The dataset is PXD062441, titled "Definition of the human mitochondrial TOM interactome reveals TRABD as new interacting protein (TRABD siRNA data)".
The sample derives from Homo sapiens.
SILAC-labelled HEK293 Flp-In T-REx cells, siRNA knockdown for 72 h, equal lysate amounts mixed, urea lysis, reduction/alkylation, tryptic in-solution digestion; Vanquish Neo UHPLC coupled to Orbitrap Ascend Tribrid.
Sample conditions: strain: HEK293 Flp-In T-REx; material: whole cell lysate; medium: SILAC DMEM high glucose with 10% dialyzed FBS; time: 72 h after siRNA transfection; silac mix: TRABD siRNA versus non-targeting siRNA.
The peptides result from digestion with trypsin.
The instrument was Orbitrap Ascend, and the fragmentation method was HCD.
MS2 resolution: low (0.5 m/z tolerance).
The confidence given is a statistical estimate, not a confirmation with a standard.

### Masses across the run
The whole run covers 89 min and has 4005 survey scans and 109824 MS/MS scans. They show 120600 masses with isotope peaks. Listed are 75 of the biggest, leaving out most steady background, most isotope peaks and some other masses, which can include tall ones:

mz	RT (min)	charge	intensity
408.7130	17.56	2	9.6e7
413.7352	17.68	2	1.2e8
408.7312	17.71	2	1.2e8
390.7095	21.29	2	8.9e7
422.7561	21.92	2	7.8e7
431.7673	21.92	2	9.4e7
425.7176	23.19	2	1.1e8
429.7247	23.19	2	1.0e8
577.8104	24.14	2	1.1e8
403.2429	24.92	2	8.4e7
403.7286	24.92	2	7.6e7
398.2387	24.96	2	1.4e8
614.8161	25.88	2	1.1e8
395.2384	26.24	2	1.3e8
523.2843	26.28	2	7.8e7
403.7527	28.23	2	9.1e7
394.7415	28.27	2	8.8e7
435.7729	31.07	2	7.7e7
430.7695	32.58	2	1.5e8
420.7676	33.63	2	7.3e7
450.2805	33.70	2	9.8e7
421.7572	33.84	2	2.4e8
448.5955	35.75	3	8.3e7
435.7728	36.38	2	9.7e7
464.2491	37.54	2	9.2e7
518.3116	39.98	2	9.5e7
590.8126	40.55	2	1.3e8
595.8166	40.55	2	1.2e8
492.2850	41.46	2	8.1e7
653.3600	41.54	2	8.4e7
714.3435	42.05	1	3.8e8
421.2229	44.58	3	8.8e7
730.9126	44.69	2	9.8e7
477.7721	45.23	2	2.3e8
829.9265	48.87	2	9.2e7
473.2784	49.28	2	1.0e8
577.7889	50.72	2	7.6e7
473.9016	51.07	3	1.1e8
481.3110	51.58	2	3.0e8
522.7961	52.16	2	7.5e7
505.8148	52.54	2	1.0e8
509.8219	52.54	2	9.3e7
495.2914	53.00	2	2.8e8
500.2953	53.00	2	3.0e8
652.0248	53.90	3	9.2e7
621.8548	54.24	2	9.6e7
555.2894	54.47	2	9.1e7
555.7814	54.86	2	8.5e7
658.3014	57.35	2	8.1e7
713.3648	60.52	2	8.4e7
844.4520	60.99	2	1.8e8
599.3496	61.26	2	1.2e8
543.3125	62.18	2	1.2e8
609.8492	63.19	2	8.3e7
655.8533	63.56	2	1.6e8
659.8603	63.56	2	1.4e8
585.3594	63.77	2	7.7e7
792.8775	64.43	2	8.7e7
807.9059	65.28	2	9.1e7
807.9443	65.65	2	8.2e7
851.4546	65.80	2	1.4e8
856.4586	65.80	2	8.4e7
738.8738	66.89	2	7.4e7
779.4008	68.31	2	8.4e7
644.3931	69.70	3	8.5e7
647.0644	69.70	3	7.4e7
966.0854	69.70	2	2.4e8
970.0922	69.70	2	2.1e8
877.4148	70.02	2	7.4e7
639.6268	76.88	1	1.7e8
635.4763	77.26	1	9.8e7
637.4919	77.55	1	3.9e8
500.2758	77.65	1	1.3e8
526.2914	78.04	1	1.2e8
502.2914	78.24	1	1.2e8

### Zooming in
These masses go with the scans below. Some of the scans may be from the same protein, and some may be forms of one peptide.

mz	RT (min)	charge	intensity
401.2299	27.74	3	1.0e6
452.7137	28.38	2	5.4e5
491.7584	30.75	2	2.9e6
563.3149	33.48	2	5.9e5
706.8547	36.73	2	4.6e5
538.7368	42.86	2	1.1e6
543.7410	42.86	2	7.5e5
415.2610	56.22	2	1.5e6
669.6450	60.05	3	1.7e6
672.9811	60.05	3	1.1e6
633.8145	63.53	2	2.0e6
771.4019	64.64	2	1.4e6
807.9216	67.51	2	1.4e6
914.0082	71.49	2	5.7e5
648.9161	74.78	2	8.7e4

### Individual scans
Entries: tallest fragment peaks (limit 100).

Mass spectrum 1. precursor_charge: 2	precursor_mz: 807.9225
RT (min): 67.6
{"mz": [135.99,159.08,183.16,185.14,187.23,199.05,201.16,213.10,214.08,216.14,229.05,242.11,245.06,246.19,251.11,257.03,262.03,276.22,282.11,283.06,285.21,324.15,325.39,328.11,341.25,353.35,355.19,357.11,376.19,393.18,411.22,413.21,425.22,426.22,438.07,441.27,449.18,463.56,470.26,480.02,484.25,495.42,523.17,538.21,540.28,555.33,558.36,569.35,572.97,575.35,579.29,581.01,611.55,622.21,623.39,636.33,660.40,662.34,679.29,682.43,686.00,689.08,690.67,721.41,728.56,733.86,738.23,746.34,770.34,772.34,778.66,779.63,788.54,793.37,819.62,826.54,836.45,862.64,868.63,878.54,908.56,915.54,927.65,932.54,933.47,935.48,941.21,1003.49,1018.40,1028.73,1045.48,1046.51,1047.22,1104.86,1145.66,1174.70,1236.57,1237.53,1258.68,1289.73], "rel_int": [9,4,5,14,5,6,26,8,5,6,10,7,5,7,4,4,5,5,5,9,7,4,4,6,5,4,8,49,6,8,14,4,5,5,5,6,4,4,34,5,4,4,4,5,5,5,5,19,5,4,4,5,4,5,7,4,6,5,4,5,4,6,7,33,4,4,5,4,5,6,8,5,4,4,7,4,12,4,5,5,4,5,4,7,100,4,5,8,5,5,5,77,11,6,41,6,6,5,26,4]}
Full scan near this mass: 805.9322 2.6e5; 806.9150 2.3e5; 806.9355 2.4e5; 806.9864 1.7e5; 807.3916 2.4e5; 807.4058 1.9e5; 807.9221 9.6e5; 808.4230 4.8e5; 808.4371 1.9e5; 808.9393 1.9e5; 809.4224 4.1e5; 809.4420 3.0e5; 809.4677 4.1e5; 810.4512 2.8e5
Best match: DLQLVLPDYFPER[+10.0083]
Probability: 99%
Also possible: none in contention
From: BTB/POZ domain-containing protein KCTD12 (KCTD12, Q96CX2)
Assigned peaks:
  185.14 y1
  411.22 y3
  558.36 y4
  721.41 y5
  836.45 y6
  933.47 y7
  1046.51 y8
  1145.66 y9
  1258.68 y10
  229.05 b2
  357.11 b3
  470.26 b4
  569.35 b5
  682.43 b6
  393.18 y3-H2O
  540.28 y4-H2O
  201.16 a2
  135.99 imm. Y

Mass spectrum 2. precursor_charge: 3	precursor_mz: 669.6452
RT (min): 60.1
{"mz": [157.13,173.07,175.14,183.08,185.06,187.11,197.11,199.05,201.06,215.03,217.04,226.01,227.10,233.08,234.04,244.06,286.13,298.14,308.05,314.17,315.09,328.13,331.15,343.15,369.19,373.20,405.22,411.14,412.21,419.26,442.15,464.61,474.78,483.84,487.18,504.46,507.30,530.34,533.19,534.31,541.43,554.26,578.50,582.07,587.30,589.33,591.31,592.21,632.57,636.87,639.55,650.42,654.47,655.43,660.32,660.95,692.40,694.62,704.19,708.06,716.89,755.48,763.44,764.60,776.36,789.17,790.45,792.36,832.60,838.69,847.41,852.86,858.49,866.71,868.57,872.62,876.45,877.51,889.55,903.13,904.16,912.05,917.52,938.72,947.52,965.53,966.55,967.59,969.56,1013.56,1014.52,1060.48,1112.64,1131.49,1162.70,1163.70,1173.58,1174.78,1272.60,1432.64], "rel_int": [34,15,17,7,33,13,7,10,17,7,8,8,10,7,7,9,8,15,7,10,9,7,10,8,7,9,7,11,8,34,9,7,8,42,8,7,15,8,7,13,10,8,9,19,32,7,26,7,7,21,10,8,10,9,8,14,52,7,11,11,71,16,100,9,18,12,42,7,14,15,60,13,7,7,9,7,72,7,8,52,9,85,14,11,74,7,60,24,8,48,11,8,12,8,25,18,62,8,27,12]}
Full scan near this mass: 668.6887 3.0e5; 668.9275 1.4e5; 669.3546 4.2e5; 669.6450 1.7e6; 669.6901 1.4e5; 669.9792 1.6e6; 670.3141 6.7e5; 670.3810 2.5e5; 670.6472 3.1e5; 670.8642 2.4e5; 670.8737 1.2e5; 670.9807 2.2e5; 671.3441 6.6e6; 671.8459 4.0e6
Best match: LAENFC[+57.0215]VC[+57.0215]HLATGDMLR
Probability: 99%
Also possible: none in contention
From: Adenylate kinase 2, mitochondrial (AK2, P54819)
Assigned peaks:
  175.14 y1
  419.26 y3
  534.31 y4
  591.31 y5
  692.40 y6
  763.44 y7
  876.45 y8
  1013.56 y9
  507.30 y9++
  1173.58 y10
  587.30 y10++
  1272.60 y11
  636.87 y11++
  1432.64 y12
  716.89 y12++
  790.45 y13++
  847.41 y14++
  912.05 y15++
  947.52 y16++
  185.06 b2
  314.17 b3
  1131.49 b9
  858.49 y8-H2O
  411.14 b4-NH3
  286.13 a3
  157.13 a2 or y1-H2O
  592.21 y5 iso1
  764.60 y7 iso1
  877.51 y8 iso1
  1014.52 y9 iso1
  1174.78 y10 iso1

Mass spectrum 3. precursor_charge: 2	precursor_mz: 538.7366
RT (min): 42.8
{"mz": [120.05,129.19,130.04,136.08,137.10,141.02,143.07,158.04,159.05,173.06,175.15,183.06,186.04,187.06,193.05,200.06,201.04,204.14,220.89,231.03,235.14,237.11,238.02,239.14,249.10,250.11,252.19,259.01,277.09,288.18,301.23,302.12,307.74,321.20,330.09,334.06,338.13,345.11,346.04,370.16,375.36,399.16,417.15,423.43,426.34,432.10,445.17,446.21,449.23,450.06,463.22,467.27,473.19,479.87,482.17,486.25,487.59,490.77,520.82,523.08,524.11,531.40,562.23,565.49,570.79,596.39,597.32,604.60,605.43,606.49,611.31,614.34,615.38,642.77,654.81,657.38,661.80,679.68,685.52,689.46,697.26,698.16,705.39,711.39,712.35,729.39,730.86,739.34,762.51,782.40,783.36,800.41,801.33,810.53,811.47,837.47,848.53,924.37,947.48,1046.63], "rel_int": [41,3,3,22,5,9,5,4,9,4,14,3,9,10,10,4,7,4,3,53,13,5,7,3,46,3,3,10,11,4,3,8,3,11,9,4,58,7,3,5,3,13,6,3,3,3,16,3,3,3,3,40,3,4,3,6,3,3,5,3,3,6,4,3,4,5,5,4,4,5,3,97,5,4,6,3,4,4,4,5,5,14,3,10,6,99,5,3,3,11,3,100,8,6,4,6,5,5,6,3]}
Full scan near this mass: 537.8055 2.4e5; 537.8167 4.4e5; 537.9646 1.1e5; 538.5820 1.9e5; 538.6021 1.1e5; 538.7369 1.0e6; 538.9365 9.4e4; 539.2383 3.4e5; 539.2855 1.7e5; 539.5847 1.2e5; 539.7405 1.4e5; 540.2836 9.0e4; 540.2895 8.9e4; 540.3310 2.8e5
Best match: EFADFEYR
Probability: 99%
Also possible: none in contention
From: Protein LSM14 homolog A (LSM14A, Q8ND56)
Assigned peaks:
  175.15 y1
  338.13 y2
  467.27 y3
  614.34 y4
  729.39 y5
  800.41 y6
  947.48 y7
  277.09 b2
  463.22 b4
  739.34 b6
  321.20 y2-NH3
  449.23 y3-H2O
  596.39 y4-H2O
  597.32 y4-NH3
  711.39 y5-H2O
  782.40 y6-H2O
  259.01 b2-H2O
  330.09 b3-H2O
  445.17 b4-H2O
  249.10 a2
  120.05 imm. F
  136.08 imm. Y
  446.21 b4-H2O iso1
  615.38 y4 iso1
  801.33 y6 iso1

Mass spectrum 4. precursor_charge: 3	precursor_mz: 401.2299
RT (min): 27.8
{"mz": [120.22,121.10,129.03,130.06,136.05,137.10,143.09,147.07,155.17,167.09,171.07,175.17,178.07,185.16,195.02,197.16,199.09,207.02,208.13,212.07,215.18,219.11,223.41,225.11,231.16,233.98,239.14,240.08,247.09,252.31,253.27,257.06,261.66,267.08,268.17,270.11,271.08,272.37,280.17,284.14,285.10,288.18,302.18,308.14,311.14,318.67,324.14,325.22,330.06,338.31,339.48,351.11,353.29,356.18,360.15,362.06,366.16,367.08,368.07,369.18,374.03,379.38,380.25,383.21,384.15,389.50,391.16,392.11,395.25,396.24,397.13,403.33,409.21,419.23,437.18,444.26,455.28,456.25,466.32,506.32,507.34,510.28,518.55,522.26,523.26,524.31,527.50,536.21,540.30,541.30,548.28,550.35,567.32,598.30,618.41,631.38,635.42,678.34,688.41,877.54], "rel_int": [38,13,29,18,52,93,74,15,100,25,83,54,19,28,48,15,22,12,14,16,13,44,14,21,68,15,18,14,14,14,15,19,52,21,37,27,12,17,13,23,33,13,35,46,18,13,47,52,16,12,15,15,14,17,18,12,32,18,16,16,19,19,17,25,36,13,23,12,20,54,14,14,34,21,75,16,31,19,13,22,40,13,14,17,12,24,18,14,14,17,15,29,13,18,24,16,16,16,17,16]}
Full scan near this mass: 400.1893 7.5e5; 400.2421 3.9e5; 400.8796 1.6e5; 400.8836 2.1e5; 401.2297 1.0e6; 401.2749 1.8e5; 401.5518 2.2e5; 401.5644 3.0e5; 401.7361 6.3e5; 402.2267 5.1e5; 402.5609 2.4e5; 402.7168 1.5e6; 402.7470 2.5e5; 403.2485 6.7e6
Best match: LGHELQQAGLK[+8.0142]
Probability: 99%
Also possible: none in contention
From: Nuclear mitotic apparatus protein 1 (NUMA1, Q14980)
Assigned peaks:
  155.17 y1
  268.17 y2
  325.22 y3
  396.24 y4
  524.31 y5
  383.21 y7++
  171.07 b2
  308.14 b3
  437.18 b4
  219.11 b4++
  550.35 b5
  678.34 b6
  137.10 y1-H2O
  143.09 a2
  280.17 a3
  397.13 y4 iso1

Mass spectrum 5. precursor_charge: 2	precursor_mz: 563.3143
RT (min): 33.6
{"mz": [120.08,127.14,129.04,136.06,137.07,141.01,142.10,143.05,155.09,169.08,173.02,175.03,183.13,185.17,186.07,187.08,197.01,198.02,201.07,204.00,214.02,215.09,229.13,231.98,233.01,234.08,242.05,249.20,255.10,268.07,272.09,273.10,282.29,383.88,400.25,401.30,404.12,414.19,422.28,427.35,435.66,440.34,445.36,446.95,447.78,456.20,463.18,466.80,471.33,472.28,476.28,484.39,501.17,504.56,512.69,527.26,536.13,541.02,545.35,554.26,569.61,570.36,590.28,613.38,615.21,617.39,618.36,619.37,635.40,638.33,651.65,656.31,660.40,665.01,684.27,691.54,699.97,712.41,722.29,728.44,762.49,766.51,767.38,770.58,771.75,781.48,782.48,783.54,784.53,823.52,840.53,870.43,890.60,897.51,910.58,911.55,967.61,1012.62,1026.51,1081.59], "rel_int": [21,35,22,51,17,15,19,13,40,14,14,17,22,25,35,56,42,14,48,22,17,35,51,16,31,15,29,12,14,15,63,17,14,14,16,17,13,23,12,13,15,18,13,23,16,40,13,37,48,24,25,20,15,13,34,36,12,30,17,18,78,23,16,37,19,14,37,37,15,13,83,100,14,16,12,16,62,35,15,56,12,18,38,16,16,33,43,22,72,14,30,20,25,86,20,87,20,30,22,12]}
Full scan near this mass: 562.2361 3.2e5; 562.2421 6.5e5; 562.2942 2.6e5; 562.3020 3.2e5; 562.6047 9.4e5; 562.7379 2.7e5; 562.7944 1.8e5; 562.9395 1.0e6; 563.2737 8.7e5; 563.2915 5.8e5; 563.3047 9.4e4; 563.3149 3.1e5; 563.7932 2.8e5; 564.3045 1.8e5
Best match: LTAQVEELSK[+8.0142]
Probability: 99%
Also possible: none in contention
From: a variant or close relative of Nuclear mitotic apparatus protein 1 (NUMA1, Q14980)
Assigned peaks:
  155.09 y1
  242.05 y2
  484.39 y4
  613.38 y5
  712.41 y6
  840.53 y7
  911.55 y8
  456.20 y8++
  1012.62 y9
  215.09 b2
  414.19 b4
  268.07 b3-H2O
  187.08 a2
  554.26 precursor-H2O++

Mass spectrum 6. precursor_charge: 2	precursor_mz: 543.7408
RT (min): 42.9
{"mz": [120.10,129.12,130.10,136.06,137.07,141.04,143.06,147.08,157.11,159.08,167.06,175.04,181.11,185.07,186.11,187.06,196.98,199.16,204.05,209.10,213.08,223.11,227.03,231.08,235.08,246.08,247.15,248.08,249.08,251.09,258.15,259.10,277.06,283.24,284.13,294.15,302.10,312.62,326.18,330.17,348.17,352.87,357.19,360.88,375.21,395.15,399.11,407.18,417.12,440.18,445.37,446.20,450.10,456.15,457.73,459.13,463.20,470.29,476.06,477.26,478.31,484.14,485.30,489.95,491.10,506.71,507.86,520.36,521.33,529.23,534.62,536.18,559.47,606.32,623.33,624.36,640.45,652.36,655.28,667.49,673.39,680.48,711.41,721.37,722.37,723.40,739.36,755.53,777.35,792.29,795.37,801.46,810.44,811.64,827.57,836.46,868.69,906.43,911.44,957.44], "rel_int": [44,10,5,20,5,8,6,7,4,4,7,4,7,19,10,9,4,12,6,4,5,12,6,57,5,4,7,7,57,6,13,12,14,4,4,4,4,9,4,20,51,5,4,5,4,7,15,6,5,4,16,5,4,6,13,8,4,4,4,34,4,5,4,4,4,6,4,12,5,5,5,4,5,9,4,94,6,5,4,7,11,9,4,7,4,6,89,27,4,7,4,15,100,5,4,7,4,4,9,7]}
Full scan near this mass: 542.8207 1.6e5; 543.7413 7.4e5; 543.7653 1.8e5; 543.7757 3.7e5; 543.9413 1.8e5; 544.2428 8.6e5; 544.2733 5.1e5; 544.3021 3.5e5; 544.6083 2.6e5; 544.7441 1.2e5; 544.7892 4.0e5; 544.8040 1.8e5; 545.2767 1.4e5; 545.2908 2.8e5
Compared with scan 3, the neutral mass is about 10.01 Da heavier. The peaks in common include scan 3's b2 and b4. Moved by the same mass: that scan's y1 to 185.07, y3 to 477.26, y4 to 624.36, y5 to 739.36, y6 to 810.44.
Best match: EFADFEYR[+10.0083]
Probability: 99%
Also possible: none in contention
From: Protein LSM14 homolog A (LSM14A, Q8ND56)
Assigned peaks:
  185.07 y1
  477.26 y3
  624.36 y4
  312.62 y4++
  739.36 y5
  810.44 y6
  957.44 y7
  277.06 b2
  463.20 b4
  606.32 y4-H2O
  249.08 a2
  330.17 b3-H2O or y2-H2O
  348.17 y2 or b3
  120.10 imm. F
  136.06 imm. Y
  478.31 y3 iso1
  811.64 y6 iso1

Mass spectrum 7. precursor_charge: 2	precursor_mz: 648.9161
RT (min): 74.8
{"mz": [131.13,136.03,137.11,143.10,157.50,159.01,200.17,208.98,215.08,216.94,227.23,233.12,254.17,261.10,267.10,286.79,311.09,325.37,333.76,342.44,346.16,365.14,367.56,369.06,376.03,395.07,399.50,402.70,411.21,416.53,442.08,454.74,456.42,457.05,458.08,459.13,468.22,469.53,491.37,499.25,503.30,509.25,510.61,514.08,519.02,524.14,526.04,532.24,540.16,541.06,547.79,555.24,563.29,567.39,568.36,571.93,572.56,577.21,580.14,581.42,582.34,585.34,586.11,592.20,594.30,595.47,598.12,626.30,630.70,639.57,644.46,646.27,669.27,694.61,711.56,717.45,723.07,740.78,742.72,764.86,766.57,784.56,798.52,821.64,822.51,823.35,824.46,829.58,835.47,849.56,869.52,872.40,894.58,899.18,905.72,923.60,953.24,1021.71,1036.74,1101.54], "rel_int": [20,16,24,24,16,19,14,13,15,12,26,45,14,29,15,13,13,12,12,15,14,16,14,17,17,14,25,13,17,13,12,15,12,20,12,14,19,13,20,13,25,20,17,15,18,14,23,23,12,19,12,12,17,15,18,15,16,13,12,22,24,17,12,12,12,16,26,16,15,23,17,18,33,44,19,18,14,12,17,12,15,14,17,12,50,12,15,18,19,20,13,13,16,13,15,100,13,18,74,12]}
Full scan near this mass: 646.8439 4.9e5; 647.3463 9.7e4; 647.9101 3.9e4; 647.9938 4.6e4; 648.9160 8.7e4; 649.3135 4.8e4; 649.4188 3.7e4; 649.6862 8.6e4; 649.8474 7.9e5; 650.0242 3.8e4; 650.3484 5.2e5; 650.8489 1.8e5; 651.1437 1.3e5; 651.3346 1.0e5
Best match: FLITQILVALR[+10.0083]
Probability: 99%
Also possible: none in contention
From: Serine/threonine-protein kinase D1 (PRKD1, Q15139) (or a close relative)
Assigned peaks:
  581.42 y5
  694.61 y6
  822.51 y7
  923.60 y8
  1036.74 y9
  519.02 y9++
  261.10 b2
  829.58 b7
  585.34 b5-H2O
  233.12 a2
  346.16 a3
  823.35 y7 iso1

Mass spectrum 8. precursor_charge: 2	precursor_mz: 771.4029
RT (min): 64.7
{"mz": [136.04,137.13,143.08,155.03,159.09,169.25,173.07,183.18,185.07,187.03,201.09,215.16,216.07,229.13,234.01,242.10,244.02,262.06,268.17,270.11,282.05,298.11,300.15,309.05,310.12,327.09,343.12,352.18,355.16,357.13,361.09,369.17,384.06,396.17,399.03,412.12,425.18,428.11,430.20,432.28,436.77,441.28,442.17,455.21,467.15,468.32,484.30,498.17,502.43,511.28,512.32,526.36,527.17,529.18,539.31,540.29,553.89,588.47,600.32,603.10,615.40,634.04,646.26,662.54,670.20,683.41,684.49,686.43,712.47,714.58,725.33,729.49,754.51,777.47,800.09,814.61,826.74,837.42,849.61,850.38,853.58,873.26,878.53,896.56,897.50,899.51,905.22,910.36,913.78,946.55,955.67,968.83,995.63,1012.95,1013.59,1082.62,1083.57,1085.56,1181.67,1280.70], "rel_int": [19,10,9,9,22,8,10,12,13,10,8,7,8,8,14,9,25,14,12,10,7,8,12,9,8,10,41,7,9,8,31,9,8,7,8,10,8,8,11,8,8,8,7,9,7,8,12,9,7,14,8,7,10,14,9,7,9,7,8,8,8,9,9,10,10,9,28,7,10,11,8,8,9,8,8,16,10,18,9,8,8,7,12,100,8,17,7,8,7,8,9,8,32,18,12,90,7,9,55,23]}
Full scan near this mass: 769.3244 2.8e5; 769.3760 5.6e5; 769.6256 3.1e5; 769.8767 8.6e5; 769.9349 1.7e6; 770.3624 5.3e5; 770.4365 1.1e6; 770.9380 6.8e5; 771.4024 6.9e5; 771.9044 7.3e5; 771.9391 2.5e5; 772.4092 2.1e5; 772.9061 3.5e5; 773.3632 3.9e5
Best match: C[+57.0215]TVVSVPDSLLWR[+10.0083]
Probability: 98%
Also possible: none in contention
From: BTB/POZ domain-containing protein KCTD12 (KCTD12, Q96CX2)
Assigned peaks:
  185.07 y1
  484.30 y3
  684.49 y5
  896.56 y7
  995.63 y8
  1082.62 y9
  1181.67 y10
  1280.70 y11
  262.06 b2
  361.09 b3
  646.26 b6
  467.15 y3-NH3
  878.53 y7-H2O
  244.02 b2-H2O
  343.12 b3-H2O
  529.18 b5-H2O
  725.33 b7-H2O
  234.01 a2
  432.28 a4
  159.09 imm. W
  897.50 y7 iso1
  1083.57 y9 iso1

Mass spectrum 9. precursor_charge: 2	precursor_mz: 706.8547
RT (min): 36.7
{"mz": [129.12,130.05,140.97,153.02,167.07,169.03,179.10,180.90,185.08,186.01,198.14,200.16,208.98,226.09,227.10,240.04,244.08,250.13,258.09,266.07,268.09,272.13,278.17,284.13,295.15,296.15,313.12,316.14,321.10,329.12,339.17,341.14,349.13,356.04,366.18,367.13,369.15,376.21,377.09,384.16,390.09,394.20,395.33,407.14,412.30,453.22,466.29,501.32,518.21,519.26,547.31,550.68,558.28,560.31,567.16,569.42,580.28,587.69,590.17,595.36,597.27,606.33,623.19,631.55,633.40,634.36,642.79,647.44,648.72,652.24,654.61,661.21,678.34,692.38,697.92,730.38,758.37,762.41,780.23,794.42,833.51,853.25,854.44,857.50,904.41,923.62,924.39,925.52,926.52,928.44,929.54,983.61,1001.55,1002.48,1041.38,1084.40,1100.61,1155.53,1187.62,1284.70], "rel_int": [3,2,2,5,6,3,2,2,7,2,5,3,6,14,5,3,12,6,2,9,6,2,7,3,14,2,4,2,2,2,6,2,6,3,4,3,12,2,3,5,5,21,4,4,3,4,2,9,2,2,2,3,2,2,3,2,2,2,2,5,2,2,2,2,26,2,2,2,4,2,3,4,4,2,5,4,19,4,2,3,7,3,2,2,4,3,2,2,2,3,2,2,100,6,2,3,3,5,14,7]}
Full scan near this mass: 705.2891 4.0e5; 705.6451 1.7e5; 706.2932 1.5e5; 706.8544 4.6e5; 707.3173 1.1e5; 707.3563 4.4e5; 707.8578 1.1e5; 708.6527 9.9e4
Best match: [+57.0215]-APSVPAAEPEYPK
Probability: 80%
Also possible: none in contention
From: Adenylate kinase 2, mitochondrial (AK2, P54819), if the peptide is right
Assigned peaks:
  244.08 y2
  633.40 y5
  833.51 y7
  904.41 y8
  1001.55 y9
  501.32 y9++
  1100.61 y10
  1187.62 y11
  1284.70 y12
  226.09 b2
  313.12 b3
  412.30 b4
  580.28 b6
  519.26 y4-NH3
  983.61 y9-H2O
  295.15 b3-H2O
  394.20 b4-H2O
  198.14 a2
  395.33 b4-H2O iso1
  634.36 y5 iso1
  1002.48 y9 iso1

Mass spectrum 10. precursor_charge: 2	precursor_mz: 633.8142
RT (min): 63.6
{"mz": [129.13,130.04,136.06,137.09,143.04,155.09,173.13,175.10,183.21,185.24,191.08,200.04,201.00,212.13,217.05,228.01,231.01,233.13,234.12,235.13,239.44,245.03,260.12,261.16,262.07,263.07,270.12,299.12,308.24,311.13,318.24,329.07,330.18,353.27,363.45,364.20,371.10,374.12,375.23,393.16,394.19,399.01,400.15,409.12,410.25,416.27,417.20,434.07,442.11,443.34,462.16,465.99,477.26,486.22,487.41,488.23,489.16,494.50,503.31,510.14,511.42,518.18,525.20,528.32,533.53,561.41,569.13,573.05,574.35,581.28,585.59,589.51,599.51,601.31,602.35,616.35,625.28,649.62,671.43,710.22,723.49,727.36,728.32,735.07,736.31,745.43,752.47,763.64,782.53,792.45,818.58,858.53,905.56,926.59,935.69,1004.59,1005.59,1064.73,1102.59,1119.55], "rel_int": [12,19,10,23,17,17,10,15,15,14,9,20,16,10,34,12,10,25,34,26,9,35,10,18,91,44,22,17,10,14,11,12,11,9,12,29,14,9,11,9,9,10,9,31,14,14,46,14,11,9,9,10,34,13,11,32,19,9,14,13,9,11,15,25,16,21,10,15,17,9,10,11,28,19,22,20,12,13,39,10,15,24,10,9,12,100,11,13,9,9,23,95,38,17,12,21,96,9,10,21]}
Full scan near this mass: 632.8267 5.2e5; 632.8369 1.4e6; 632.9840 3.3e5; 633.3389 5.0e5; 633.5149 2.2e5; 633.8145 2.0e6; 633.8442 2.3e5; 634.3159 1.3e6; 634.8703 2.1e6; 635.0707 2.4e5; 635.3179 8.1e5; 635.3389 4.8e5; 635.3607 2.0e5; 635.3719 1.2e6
Best match: FNFLEQAFDK[+8.0142]
Probability: 99%
Also possible: none in contention
From: BTB/POZ domain-containing protein KCTD12 (KCTD12, Q96CX2)
Assigned peaks:
  155.09 y1
  270.12 y2
  417.20 y3
  488.23 y4
  616.35 y5
  745.43 y6
  858.53 y7
  1005.59 y8
  1119.55 y9
  262.07 b2
  409.12 b3
  137.09 y1-H2O
  727.36 y6-H2O
  245.03 b2-NH3
  234.12 a2

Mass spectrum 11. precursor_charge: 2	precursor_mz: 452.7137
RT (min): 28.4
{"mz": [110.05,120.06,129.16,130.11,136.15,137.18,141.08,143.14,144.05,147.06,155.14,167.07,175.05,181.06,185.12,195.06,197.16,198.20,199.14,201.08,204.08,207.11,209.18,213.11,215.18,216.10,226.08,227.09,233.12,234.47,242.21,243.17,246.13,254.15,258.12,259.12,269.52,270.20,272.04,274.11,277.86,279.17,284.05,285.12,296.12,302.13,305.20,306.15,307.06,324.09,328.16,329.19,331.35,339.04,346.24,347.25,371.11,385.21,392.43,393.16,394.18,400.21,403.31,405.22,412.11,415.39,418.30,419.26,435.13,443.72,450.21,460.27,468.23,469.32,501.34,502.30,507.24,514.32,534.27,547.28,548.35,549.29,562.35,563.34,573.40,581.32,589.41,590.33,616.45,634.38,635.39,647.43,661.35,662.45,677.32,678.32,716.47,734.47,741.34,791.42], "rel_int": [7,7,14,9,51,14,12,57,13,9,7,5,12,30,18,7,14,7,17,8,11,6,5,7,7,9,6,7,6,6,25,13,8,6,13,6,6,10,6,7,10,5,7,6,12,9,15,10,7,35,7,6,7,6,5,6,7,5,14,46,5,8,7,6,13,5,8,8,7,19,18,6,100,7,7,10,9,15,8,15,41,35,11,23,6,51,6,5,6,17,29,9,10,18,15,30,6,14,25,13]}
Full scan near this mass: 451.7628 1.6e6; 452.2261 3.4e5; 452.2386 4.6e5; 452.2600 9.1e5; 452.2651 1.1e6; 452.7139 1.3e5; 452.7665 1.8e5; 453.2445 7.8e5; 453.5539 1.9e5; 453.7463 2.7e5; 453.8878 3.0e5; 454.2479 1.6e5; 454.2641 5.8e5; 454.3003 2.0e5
Best match: YC[+57.0215]IPGER[+10.0083]
Probability: 99%
Also possible: none in contention
From: Exosome complex component CSL4 (EXOSC1, Q9Y3B2)
Assigned peaks:
  185.12 y1
  468.23 y4
  581.32 y5
  741.34 y6
  324.09 b2
  534.27 b4
  167.07 y1-H2O
  450.21 y4-H2O
  296.12 a2 or y2-H2O
  443.72 precursor-H2O++
  469.32 y4 iso1

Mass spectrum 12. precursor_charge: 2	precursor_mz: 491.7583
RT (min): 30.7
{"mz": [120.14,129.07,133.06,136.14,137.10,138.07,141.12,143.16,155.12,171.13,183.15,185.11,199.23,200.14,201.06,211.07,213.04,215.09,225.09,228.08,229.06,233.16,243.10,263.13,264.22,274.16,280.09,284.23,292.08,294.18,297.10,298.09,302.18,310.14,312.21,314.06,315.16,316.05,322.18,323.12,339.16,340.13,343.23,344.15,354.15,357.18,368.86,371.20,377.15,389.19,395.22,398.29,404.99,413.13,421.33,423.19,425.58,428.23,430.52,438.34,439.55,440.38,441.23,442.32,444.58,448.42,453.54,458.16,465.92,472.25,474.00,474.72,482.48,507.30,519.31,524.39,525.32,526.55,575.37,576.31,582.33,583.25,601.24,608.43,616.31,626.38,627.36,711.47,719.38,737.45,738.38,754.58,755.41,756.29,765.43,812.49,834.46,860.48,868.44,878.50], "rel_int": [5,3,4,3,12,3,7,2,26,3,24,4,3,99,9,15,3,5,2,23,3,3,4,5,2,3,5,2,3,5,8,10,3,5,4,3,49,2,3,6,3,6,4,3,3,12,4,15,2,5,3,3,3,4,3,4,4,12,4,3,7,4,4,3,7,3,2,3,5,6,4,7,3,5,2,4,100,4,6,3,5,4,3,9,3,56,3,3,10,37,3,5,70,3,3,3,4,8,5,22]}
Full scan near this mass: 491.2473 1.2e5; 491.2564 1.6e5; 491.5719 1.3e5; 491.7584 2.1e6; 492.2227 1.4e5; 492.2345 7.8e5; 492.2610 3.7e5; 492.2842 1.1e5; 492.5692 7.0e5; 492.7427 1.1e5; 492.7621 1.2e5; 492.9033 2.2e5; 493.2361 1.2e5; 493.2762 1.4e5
Best match: NLETPLC[+57.0215]K[+8.0142]
Probability: 99%
Also possible: none in contention
From: Adenylate kinase 2, mitochondrial (AK2, P54819)
Assigned peaks:
  155.12 y1
  315.16 y2
  428.23 y3
  525.32 y4
  626.38 y5
  755.41 y6
  868.44 y7
  228.08 b2
  357.18 b3
  458.16 b4
  137.10 y1-H2O
  297.10 y2-H2O
  298.09 y2-NH3
  608.43 y5-H2O
  211.07 b2-NH3
  339.16 b3-H2O
  340.13 b3-NH3
  441.23 b4-NH3
  200.14 a2
  627.36 y5 iso1
  756.29 y6 iso1

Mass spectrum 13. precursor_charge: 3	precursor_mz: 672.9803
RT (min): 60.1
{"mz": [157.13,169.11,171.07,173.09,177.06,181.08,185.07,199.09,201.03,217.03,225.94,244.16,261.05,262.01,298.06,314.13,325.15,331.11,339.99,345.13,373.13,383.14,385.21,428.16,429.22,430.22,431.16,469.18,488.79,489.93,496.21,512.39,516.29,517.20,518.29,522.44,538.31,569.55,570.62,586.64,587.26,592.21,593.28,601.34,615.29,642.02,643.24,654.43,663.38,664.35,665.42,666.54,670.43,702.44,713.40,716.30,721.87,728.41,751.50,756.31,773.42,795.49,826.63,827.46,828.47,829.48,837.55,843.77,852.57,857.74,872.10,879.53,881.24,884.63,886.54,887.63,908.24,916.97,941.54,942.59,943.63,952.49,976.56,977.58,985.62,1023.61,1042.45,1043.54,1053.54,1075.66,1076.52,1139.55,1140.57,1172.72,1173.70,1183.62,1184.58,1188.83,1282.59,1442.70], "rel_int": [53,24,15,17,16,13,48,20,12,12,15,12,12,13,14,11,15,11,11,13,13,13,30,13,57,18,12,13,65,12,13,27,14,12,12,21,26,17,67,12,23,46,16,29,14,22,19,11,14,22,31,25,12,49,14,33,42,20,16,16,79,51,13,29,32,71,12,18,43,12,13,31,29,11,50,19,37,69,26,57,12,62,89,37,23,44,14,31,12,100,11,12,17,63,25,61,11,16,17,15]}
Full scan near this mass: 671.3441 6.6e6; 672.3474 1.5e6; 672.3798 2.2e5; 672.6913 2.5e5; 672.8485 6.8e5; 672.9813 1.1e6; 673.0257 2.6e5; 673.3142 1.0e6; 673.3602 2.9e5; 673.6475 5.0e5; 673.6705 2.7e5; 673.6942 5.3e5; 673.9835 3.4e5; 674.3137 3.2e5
Against scan 2, this peptide measures about 10.01 Da heavier. The peaks in common include that scan's b3. Shifted by that mass: scan 2's y3 to 429.22, y5 to 601.34, y6 to 702.44, y7 to 773.42, y8 to 886.54.
Best match: LAENFC[+57.0215]VC[+57.0215]HLATGDMLR[+10.0083]
Probability: 99%
Also possible: none in contention
From: Adenylate kinase 2, mitochondrial (AK2, P54819)
Assigned peaks:
  429.22 y3
  601.34 y5
  702.44 y6
  773.42 y7
  886.54 y8
  1023.61 y9
  512.39 y9++
  1183.62 y10
  592.21 y10++
  1282.59 y11
  642.02 y11++
  1442.70 y12
  721.87 y12++
  852.57 y14++
  952.49 y16++
  314.13 b3
  488.79 b8-H2O++
  728.41 b13-H2O++
  157.13 a2
  185.07 y1 or b2
  916.97 y15++ or b16++
  430.22 y3 iso1
  887.63 y8 iso1
  1184.58 y10 iso1

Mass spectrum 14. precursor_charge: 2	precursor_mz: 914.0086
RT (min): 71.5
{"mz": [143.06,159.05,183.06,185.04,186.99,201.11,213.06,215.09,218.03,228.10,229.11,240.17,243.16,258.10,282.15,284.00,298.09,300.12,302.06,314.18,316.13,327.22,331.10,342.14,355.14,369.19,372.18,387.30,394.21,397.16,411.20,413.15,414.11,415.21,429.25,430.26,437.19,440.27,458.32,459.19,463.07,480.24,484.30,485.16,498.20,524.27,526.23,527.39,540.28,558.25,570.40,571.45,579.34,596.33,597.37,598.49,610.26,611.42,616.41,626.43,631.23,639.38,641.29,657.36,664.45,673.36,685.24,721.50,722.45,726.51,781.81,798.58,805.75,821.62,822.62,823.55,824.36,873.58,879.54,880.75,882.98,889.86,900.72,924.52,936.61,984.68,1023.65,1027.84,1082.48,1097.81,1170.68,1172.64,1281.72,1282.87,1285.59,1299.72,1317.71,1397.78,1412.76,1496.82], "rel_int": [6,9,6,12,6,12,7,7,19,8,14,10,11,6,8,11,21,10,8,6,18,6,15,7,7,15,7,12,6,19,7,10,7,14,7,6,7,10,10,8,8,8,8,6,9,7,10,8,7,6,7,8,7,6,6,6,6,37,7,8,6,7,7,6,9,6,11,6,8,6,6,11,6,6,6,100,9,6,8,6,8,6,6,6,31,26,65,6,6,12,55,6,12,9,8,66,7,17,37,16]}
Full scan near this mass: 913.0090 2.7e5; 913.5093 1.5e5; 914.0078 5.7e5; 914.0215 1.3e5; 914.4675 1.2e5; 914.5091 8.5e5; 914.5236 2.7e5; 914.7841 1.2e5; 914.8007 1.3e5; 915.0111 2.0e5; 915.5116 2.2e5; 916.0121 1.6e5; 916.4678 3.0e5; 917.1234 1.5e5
Best match: LDSVIEFSIPDSLLIR[+10.0083]
Probability: 99%
Also possible: none in contention
From: Adenylate kinase 2, mitochondrial (AK2, P54819)
Assigned peaks:
  185.04 y1
  411.20 y3
  524.27 y4
  611.42 y5
  726.51 y6
  823.55 y7
  936.61 y8
  1023.65 y9
  1170.68 y10
  1299.72 y11
  1412.76 y12
  229.11 b2
  316.13 b3
  415.21 b4
  657.36 b6
  394.21 y3-NH3
  1281.72 y11-H2O
  298.09 b3-H2O
  397.16 b4-H2O
  639.38 b6-H2O
  1285.59 b12-H2O
  201.11 a2
  387.30 a4
  824.36 y7 iso1
  1282.87 y11-H2O iso1

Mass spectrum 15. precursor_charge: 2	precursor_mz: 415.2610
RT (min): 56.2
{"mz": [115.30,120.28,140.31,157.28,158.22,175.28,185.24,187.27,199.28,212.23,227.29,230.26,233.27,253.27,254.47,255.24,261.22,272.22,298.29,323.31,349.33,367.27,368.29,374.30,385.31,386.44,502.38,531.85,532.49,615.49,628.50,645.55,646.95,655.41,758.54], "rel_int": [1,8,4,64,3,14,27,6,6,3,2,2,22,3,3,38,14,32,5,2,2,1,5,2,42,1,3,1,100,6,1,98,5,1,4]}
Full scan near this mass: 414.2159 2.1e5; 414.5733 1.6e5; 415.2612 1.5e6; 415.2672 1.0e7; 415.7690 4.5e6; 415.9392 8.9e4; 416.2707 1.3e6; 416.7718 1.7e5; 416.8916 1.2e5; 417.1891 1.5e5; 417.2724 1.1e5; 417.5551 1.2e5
Best match: LAISFLR[+10.0083]
Probability: 95%
Also possible: none in contention
From: Endothelial PAS domain-containing protein 1 (EPAS1, Q99814)
Assigned peaks:
  532.49 y4
  645.55 y5
  385.31 b4
  368.29 b4-NH3
  157.28 a2
  185.24 y1 or b2
  120.28 imm. F
  386.44 b4 iso1

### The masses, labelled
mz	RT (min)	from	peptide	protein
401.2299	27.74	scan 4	LGHELQQAGLK[+8.0142]	NUMA1
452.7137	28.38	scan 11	YC[+57.0215]IPGER[+10.0083]	EXOSC1
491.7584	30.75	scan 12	NLETPLC[+57.0215]K[+8.0142]	AK2
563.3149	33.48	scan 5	LTAQVEELSK[+8.0142]	a variant or close relative of NUMA1
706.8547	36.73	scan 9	[+57.0215]-APSVPAAEPEYPK (uncertain)	AK2, if the peptide is right
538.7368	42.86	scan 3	EFADFEYR	LSM14A
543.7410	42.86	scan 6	EFADFEYR[+10.0083]	LSM14A
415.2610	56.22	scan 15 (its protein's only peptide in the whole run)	LAISFLR[+10.0083]	EPAS1 (rests on one peptide)
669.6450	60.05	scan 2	LAENFC[+57.0215]VC[+57.0215]HLATGDMLR	AK2
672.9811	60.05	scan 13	LAENFC[+57.0215]VC[+57.0215]HLATGDMLR[+10.0083]	AK2
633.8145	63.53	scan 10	FNFLEQAFDK[+8.0142]	KCTD12
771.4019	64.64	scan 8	C[+57.0215]TVVSVPDSLLWR[+10.0083]	KCTD12
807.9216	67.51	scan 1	DLQLVLPDYFPER[+10.0083]	KCTD12
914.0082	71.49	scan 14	LDSVIEFSIPDSLLIR[+10.0083]	AK2
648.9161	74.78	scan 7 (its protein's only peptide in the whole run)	FLITQILVALR[+10.0083]	PRKD1 (or a close relative) (rests on one peptide)

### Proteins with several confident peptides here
- Scans 1, 8 and 10: 3 peptides of BTB/POZ domain-containing protein KCTD12 (KCTD12, Q96CX2). These scans cover residues 50-62, 98-110 and 274-283 of its 325 residues.
- Scans 2, 12, 13 and 14: 3 peptides of Adenylate kinase 2, mitochondrial (AK2, P54819). These scans cover residues 35-51, 86-93 and 122-137 of its 239 residues. Scan 9 may belong here too.
- Scans 4 and 5: 2 peptides of Nuclear mitotic apparatus protein 1 (NUMA1, Q14980) or of its close relatives.